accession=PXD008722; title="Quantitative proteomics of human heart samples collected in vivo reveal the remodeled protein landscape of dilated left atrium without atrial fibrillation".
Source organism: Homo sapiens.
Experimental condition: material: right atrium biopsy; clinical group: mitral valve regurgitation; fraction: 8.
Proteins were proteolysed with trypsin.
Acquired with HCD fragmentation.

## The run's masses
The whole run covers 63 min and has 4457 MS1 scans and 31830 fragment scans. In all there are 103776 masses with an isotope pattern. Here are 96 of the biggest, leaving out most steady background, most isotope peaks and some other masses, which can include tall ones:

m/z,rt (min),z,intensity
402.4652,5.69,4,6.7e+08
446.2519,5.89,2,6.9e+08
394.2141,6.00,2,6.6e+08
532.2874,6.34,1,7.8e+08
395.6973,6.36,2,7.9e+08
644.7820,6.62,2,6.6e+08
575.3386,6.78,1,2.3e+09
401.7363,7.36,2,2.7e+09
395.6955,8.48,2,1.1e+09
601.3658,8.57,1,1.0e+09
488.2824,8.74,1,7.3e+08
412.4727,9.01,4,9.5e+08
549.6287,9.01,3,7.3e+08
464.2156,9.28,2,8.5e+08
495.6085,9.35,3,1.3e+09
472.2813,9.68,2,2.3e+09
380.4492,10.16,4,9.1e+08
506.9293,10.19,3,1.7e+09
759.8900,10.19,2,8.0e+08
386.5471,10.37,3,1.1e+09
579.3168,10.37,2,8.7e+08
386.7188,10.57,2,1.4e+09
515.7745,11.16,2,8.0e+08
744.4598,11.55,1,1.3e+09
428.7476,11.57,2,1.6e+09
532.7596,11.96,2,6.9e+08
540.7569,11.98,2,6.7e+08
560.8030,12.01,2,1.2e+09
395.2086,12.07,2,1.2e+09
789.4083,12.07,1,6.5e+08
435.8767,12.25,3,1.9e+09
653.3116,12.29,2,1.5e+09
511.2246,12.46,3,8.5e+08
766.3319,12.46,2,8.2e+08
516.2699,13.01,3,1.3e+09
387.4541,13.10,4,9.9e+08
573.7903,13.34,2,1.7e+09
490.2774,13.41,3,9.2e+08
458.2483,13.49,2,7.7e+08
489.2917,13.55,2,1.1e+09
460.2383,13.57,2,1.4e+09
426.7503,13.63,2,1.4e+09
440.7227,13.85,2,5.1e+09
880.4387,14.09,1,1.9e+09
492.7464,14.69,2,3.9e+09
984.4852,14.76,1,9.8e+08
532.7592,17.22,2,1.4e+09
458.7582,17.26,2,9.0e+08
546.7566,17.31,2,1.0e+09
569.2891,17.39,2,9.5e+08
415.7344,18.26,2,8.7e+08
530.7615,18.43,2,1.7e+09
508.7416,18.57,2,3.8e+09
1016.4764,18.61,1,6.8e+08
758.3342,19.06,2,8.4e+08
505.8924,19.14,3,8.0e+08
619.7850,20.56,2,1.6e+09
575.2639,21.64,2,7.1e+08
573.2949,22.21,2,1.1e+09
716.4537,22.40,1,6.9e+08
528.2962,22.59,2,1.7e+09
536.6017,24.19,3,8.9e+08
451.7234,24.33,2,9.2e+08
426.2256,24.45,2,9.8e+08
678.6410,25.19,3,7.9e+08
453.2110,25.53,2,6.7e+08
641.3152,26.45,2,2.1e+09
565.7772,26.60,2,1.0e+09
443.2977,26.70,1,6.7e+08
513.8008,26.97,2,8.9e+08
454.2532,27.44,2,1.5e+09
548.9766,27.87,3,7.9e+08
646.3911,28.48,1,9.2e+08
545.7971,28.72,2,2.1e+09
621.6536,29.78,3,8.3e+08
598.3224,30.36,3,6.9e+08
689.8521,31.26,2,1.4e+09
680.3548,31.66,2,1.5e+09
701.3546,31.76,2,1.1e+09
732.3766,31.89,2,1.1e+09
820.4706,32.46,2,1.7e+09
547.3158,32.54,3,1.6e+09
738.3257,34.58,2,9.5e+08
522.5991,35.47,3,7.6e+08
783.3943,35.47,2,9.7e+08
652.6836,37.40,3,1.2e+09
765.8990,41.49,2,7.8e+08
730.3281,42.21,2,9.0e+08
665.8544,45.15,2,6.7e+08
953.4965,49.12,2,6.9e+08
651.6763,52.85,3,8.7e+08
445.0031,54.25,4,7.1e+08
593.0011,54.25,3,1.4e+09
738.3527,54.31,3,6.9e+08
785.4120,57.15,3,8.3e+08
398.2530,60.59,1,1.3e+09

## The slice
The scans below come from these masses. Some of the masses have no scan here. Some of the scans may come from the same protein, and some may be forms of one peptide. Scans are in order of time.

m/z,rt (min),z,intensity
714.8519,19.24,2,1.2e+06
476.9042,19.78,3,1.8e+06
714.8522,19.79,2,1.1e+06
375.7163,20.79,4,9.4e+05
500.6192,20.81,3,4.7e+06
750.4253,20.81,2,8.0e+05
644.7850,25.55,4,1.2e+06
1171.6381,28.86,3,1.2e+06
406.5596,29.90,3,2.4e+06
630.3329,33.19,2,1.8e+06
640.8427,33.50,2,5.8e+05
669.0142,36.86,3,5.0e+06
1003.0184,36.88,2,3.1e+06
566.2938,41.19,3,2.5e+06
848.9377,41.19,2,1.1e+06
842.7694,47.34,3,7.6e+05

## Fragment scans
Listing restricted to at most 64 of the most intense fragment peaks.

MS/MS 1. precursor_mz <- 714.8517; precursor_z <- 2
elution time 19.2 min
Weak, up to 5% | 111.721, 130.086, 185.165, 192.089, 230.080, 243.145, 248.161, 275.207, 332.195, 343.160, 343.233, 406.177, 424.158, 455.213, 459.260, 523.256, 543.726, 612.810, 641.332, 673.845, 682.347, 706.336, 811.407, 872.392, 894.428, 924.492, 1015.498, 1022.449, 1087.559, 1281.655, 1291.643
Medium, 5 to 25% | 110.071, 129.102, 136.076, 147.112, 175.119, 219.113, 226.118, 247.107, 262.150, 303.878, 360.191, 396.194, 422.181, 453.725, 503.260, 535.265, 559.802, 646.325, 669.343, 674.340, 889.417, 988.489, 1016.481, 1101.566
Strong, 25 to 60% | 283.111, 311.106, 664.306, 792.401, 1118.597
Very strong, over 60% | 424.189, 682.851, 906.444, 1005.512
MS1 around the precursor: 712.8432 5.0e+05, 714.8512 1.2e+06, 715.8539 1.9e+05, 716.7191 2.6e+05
Possible identities:
1. M[+15.9949]YIVNKEIC[+57.0215]SR, probability 0.99
Peak annotations:
mz,ion
136.076,Y immonium
175.119,y1+
243.145,internal NK
247.107,b2-CH4SO+
262.150,y2+
283.111,a2+
311.106,b2+
360.191,b3-CH4SO+
396.194,a3+
406.177,b3-H2O+
422.181,y3+
424.189,b3+
453.725,y7++
459.260,b4-CH4SO+
503.260,y8++
523.256,b4+
535.265,y4+
559.802,y9++
641.332,y10++
664.306,y5+
682.851,prec-CH4SO++
706.336,prec-NH3++
792.401,y6+
889.417,y7-NH3+
906.444,y7+
988.489,y8-NH3+
1005.512,y8+
1101.566,y9-NH3+
1118.597,y9+
1281.655,y10+

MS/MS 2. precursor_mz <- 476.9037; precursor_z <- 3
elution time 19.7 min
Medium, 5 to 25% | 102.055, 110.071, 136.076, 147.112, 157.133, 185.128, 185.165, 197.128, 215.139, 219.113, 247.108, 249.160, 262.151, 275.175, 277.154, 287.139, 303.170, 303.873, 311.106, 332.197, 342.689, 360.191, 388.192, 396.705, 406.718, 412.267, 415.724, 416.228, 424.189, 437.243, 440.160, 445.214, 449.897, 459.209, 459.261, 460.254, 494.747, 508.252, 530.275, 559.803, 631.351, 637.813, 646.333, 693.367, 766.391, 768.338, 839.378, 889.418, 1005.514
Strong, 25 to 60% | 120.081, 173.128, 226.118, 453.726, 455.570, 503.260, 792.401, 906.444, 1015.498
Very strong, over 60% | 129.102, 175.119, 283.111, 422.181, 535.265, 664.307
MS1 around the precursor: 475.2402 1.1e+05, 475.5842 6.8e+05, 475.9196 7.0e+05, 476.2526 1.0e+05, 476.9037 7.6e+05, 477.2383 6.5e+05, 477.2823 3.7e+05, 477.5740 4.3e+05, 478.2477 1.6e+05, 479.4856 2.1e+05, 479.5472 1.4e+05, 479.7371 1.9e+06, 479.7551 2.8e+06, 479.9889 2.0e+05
Same neutral mass as scan 1, in a different charge state. Shared peaks include scan 1's y4+, y5+, y6+, y7+, y7++, y8+, y8++ and y9++.
Possible identities:
1. M[+15.9949]YIVNKEIC[+57.0215]SR, probability 0.99
Peak annotations:
mz,ion
102.055,E immonium
136.076,Y immonium
175.119,y1+
247.108,b2-CH4SO+
249.160,internal YI-CO
262.151,y2+
277.154,internal YI
283.111,a2+
311.106,b2+
360.191,b3-CH4SO+
388.192,y6-NH3++
396.705,y6++
422.181,y3+
424.189,b3+
445.214,y7-NH3++
453.726,y7++
455.570,prec-CH4SO+++
459.261,b4-CH4SO+
494.747,y8-NH3++
503.260,y8++
535.265,y4+
559.803,y9++
664.307,y5+
792.401,y6+
889.418,y7-NH3+
906.444,y7+
1005.514,y8+

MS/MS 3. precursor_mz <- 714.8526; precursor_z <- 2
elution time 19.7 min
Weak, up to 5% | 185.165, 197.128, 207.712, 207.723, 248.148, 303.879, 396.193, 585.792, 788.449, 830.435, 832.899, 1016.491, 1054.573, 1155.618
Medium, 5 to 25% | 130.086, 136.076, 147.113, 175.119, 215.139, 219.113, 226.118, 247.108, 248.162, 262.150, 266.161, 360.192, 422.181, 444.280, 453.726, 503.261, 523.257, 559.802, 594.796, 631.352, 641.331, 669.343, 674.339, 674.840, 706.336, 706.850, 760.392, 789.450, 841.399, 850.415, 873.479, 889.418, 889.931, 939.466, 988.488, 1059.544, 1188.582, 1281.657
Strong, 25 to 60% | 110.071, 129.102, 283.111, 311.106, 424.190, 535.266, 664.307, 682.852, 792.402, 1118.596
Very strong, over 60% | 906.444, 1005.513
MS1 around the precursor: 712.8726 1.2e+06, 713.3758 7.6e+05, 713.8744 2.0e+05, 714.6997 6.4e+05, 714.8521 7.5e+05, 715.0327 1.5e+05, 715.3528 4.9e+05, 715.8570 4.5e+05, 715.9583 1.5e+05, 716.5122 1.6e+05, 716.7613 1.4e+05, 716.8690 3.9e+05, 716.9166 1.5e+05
Same neutral mass as scan 2, at another charge and at about the same time. Shared peaks include that scan's y4+, y5+, y6+, y7+, y7++, y8+, y8++ and y9++.
Possible identities:
1. M[+15.9949]YIVNKEIC[+57.0215]SR, probability 0.99
Peak annotations:
mz,ion
136.076,Y immonium
175.119,y1+
247.108,b2-CH4SO+
262.150,y2+
283.111,a2+
311.106,b2+
360.192,b3-CH4SO+
396.193,a3+
422.181,y3+
424.190,b3+
453.726,y7++
503.261,y8++
523.257,b4+
535.266,y4+
559.802,y9++
641.331,y10++
664.307,y5+
682.852,prec-CH4SO++
706.336,prec-NH3++
792.402,y6+
830.435,b7-CH4SO+
889.418,y7-NH3+
906.444,y7+
988.488,y8-NH3+
1005.513,y8+
1118.596,y9+
1281.657,y10+

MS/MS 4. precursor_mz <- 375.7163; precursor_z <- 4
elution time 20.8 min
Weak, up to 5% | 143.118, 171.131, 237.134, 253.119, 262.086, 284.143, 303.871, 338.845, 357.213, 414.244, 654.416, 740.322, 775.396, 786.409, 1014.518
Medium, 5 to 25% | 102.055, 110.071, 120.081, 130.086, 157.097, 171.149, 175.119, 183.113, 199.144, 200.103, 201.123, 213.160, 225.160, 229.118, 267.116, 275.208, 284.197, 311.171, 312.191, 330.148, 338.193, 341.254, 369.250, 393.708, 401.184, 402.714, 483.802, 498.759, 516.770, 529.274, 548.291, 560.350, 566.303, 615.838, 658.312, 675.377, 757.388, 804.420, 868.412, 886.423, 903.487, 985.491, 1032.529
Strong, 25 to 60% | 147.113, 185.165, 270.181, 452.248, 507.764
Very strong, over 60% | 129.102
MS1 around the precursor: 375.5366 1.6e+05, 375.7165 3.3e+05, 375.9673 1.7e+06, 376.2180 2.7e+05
Possible identities:
1. GVIVVEVEDREKK, probability 0.99
Peak annotations:
mz,ion
102.055,E immonium
129.102,a2+
130.086,y1-NH3+
147.113,y1+
157.097,b2+
171.149,internal VV-CO
185.165,internal VI-CO
199.144,internal VV
201.123,internal VE-CO
213.160,internal VI
229.118,internal VE
270.181,b3+
275.208,y2+
338.193,y5++
341.254,a4+
369.250,b4+
393.708,y6-H2O++
402.714,y6++
414.244,internal REK
452.248,y7++
507.764,y8-H2O++
516.770,y8++
529.274,internal DREK
560.350,y4+
566.303,y9++
615.838,y10++
675.377,y5+
786.409,y6-H2O+
804.420,y6+
903.487,y7+
1014.518,y8-H2O+
1032.529,y8+

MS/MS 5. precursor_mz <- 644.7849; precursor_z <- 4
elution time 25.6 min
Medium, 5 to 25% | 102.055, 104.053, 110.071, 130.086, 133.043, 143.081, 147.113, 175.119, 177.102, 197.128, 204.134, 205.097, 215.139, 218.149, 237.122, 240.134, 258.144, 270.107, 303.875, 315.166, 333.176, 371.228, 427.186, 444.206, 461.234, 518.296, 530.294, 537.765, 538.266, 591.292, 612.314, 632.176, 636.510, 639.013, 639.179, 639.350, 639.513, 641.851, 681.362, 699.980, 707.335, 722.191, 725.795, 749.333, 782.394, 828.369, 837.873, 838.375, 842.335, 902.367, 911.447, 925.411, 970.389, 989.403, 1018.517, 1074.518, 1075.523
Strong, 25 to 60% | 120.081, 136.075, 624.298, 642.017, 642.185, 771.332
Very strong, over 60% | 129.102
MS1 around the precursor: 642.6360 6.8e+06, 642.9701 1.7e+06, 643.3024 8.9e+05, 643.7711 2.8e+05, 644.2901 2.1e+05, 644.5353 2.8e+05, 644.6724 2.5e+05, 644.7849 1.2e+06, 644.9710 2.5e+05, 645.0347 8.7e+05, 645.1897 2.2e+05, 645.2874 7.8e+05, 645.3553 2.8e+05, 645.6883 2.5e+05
Possible identities:
1. KELFYKADGESC[+57.0215]SASMM[+15.9949]YQEGK via the M+1 peak, probability 0.95
Peak annotations:
mz,ion
102.055,E immonium
104.053,M immonium
120.081,F immonium
129.102,y1-H2O+
130.086,y1-NH3+
133.043,C(cam) immonium
136.075,Y immonium
147.113,y1+
204.134,y2+
240.134,b2-H2O+
258.144,b2+
315.166,y3-H2O+
333.176,y3+
371.228,b3+
444.206,y4-NH3+
461.234,y4+
518.296,b4+
591.292,b10++
624.298,y5+
681.362,b5+
707.335,y6-CH4SO+
749.333,b13-H2O++
771.332,y6+
828.369,b15-H2O++
838.375,y7-CH4SO+
902.367,y7+
925.411,y8-CH4SO+
989.403,y8+

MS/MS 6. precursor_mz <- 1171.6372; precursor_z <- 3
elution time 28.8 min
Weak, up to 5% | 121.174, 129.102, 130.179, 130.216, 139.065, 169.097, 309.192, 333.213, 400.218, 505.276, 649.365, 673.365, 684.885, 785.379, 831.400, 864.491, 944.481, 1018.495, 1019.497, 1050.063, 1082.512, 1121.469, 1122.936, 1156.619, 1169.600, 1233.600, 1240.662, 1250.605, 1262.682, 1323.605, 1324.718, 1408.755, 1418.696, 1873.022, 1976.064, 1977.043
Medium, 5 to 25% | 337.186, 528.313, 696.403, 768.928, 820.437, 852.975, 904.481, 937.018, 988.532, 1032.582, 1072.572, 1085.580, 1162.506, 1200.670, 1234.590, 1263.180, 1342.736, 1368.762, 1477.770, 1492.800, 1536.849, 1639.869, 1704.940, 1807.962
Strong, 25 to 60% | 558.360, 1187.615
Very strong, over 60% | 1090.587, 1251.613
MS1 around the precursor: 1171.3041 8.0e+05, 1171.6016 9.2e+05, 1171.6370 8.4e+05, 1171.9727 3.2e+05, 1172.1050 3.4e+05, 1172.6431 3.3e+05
Possible identities: unknown

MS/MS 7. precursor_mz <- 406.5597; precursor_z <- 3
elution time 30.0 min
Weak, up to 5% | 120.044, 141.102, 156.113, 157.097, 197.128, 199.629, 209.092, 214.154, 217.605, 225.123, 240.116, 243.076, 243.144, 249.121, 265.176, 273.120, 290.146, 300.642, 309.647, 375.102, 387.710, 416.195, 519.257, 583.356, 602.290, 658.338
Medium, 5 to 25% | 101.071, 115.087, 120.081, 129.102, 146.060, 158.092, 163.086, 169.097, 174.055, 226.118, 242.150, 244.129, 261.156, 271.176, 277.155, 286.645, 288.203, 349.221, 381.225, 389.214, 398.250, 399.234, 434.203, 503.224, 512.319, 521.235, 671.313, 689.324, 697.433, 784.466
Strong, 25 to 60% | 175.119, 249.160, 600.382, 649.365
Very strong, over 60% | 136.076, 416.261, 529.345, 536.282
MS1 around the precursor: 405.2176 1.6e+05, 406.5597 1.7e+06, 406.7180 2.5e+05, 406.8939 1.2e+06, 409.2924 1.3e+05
Possible identities:
1. DKW[+3.9949]SPALQIR, probability 0.90
Peak annotations:
mz,ion
101.071,Q immonium
141.102,internal PA-CO
158.092,y1-NH3+
169.097,internal PA
175.119,y1+
209.092,b3-NH3++
214.154,internal LQ-CO
217.605,b3++
226.118,b2-H2O+
242.150,internal LQ
244.129,b2+
265.176,y4++
271.176,y2-NH3+
288.203,y2+
300.642,b5-H2O++
309.647,b5++
349.221,y6++
398.250,y3-H2O+
399.234,y3-NH3+
416.195,b3-H2O+
416.261,y3+
434.203,b3+
503.224,b4-H2O+
512.319,y4-NH3+
521.235,b4+
529.345,y4+
583.356,y5-NH3+
600.382,y5+
671.313,b6-H2O+
689.324,b6+
697.433,y6+
784.466,y7+

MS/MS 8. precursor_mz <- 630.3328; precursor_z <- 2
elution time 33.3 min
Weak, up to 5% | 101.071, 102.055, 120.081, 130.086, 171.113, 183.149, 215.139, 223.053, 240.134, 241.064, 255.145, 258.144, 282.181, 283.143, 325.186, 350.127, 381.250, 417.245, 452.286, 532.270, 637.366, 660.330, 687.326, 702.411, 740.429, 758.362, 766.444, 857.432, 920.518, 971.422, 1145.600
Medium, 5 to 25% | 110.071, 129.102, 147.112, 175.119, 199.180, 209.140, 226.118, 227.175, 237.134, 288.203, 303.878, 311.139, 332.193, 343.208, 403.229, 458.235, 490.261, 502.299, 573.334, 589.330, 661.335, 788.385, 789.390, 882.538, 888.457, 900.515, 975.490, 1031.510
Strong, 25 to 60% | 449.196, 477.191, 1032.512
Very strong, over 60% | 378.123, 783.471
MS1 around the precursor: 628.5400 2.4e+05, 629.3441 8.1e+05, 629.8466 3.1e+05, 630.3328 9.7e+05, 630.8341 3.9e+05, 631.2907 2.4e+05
Possible identities:
1. C[+39.9949]PHVPIAVAGQK, probability 0.75
2. none of these, probability 0.25
Peak annotations:
mz,ion
101.071,Q immonium
110.071,H immonium
129.102,y1-H2O+
130.086,y1-NH3+
147.112,y1+
171.113,internal AV
209.140,internal HV-CO
223.053,b2-H2O+
237.134,internal HV
241.064,b2+
258.144,y2-NH3+
282.181,internal PIA
332.193,y3+
350.127,a3+
378.123,b3+
381.250,internal VPIA
403.229,y4+
449.196,a4+
452.286,internal PIAVA
477.191,b4+
502.299,y5+
573.334,y6+
687.326,b6+
758.362,b7+
766.444,y8-NH3+
783.471,y8+
857.432,b8+
882.538,y9+

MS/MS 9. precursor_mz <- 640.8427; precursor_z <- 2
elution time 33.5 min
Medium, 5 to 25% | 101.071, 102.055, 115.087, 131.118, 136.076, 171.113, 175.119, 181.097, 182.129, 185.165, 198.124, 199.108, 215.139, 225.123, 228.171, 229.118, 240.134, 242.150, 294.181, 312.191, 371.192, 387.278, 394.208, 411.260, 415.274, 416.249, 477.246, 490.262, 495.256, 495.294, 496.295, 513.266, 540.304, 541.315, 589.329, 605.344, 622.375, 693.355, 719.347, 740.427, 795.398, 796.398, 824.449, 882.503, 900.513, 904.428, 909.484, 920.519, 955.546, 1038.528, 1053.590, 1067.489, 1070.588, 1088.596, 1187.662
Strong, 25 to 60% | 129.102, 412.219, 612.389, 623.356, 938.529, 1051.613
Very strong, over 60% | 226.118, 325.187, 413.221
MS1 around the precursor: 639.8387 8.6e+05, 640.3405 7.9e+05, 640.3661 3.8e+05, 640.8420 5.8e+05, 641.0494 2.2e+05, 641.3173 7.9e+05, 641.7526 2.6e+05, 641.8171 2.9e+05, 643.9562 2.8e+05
Possible identities: not identified

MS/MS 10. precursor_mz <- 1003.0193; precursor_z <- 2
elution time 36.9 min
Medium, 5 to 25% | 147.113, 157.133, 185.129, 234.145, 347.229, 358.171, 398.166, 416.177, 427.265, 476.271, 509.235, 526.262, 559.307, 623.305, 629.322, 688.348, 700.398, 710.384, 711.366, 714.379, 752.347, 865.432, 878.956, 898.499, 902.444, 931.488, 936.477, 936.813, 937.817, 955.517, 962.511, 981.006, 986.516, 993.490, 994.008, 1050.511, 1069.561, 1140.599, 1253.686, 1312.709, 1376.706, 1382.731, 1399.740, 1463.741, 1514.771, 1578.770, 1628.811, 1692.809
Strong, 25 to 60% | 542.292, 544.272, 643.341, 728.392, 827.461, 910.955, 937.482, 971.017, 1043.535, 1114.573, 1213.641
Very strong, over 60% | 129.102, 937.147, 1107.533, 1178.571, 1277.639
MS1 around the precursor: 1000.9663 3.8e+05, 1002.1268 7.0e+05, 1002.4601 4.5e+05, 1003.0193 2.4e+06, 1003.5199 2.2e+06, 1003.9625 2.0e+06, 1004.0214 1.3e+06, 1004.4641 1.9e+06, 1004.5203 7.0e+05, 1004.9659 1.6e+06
Possible identities:
1. AIKNDSVVAGGGAIEM[+15.9949]ELSK, probability 0.99
Peak annotations:
mz,ion
129.102,y1-H2O+
147.113,y1+
157.133,a2+
185.129,b2+
234.145,y2+
347.229,y3+
358.171,internal KND
416.177,internal NDSV
427.265,b4+
476.271,y4+
542.292,b5+
559.307,y5-CH4SO+
623.305,y5+
629.322,b6+
688.348,y6-CH4SO+
700.398,a7+
710.384,b7-H2O+
711.366,b7-NH3+
728.392,b7+
752.347,y6+
827.461,b8+
865.432,y7+
878.956,y18-CH4SO++
898.499,b9+
902.444,y18-NH3++
910.955,y18++
936.477,y8+
955.517,b10+
971.017,prec-CH4SO++
986.516,y10-CH4SO+
993.490,y9+
994.008,prec-H2O++
1043.535,y11-CH4SO+
1050.511,y10+
1069.561,b12+
1107.533,y11+
1114.573,y12-CH4SO+
1140.599,b13+
1178.571,y12+
1213.641,y13-CH4SO+
1253.686,b14+
1277.639,y13+
1312.709,y14-CH4SO+
1376.706,y14+
1382.731,b15+
1399.740,y15-CH4SO+
1463.741,y15+
1514.771,y16-CH4SO+
1578.770,y16+
1628.811,y17-CH4SO+
1692.809,y17+

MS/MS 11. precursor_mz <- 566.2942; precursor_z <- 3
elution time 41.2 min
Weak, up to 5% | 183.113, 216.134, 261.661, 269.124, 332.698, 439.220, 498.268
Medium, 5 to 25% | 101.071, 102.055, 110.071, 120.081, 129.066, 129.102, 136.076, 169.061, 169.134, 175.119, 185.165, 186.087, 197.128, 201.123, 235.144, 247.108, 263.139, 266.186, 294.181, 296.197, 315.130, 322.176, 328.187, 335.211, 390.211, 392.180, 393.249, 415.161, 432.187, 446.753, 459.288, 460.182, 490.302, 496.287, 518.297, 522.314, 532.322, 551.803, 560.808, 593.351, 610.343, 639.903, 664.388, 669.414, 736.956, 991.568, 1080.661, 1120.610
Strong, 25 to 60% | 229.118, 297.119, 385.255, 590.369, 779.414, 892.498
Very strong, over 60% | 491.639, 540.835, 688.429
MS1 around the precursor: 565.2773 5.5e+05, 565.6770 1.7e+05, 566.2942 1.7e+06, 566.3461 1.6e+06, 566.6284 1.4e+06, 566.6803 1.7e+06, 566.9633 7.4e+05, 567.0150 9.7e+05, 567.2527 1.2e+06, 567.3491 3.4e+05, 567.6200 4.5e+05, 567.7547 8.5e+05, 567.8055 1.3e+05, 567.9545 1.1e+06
Possible identities:
1. EGQYVEVLDAAHPLR, probability 0.99
Peak annotations:
mz,ion
101.071,Q immonium
102.055,a1+
110.071,H immonium
136.076,Y immonium
169.061,b2-H2O+
175.119,y1+
261.661,y4++
297.119,b3-H2O+
315.130,b3+
328.187,internal VEV
332.698,y6++
385.255,y3+
390.211,y7++
392.180,internal YVE
446.753,y8++
460.182,b4-H2O+
496.287,y9++
522.314,y4+
551.803,y10-H2O++
560.808,y10++
593.351,y5+
610.343,y11++
664.388,y6+
779.414,y7+
892.498,y8+
991.568,y9+
1120.610,y10+

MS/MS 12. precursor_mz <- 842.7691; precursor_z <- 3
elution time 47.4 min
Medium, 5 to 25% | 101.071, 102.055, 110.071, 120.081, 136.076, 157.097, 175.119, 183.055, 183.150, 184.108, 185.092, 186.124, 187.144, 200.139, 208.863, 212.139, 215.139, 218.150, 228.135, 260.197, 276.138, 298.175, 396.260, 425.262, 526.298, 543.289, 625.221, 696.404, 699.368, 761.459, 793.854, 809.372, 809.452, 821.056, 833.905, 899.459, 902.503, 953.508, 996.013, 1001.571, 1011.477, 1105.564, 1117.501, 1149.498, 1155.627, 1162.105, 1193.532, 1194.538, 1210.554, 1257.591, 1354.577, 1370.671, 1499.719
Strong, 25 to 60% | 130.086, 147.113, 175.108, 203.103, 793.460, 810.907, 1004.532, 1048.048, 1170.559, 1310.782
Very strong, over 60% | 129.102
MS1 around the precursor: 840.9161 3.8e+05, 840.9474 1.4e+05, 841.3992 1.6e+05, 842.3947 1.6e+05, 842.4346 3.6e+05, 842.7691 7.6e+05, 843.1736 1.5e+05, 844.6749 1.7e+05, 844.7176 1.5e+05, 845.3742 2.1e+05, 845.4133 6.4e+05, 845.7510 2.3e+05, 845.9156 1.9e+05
Possible identities:
1. TTLDSPLGKLELSGC[+57.0215]EQGLHEIK via the M+1 peak, probability 0.99
Peak annotations:
mz,ion
101.071,Q immonium
102.055,E immonium
110.071,H immonium
129.102,y1-H2O+
130.086,y1-NH3+
147.113,y1+
175.108,a2+
185.092,b2-H2O+
186.124,internal GK
187.144,internal TL-CO
203.103,b2+
215.139,internal TL
260.197,y2+
298.175,b3-H2O+
396.260,internal PLGK
526.298,y4+
696.404,y6+
899.459,y16++
953.508,y8+
996.013,y18-NH3++
1004.532,y18++
1048.048,y19++
1105.564,y20++
1155.627,b11+
1162.105,y21++
1170.559,y10+
1257.591,y11+
1370.671,y12+
1499.719,y13+

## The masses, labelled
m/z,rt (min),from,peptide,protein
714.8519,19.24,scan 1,M[+15.9949]YIVNKEIC[+57.0215]SR,MFAP5
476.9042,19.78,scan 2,M[+15.9949]YIVNKEIC[+57.0215]SR,MFAP5
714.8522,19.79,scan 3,M[+15.9949]YIVNKEIC[+57.0215]SR,MFAP5
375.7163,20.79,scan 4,GVIVVEVEDREKK,TACO1
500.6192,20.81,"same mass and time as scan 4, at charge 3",GVIVVEVEDREKK,TACO1
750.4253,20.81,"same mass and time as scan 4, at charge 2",GVIVVEVEDREKK,TACO1
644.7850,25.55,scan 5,KELFYKADGESC[+57.0215]SASMM[+15.9949]YQEGK via the M+1 peak,SERPINC1
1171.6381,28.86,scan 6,not assigned,-
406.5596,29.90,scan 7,DKW[+3.9949]SPALQIR,UBE2N (or a close relative)
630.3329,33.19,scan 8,C[+39.9949]PHVPIAVAGQK (uncertain),"OBSCN, if the peptide is right"
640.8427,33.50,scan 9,not assigned,-
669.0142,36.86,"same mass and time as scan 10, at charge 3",AIKNDSVVAGGGAIEM[+15.9949]ELSK,CCT7
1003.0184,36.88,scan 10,AIKNDSVVAGGGAIEM[+15.9949]ELSK,CCT7
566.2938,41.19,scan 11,EGQYVEVLDAAHPLR,OBSCN
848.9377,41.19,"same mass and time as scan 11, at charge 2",EGQYVEVLDAAHPLR,OBSCN
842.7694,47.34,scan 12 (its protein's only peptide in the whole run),TTLDSPLGKLELSGC[+57.0215]EQGLHEIK via the M+1 peak,MGMT (rests on one peptide)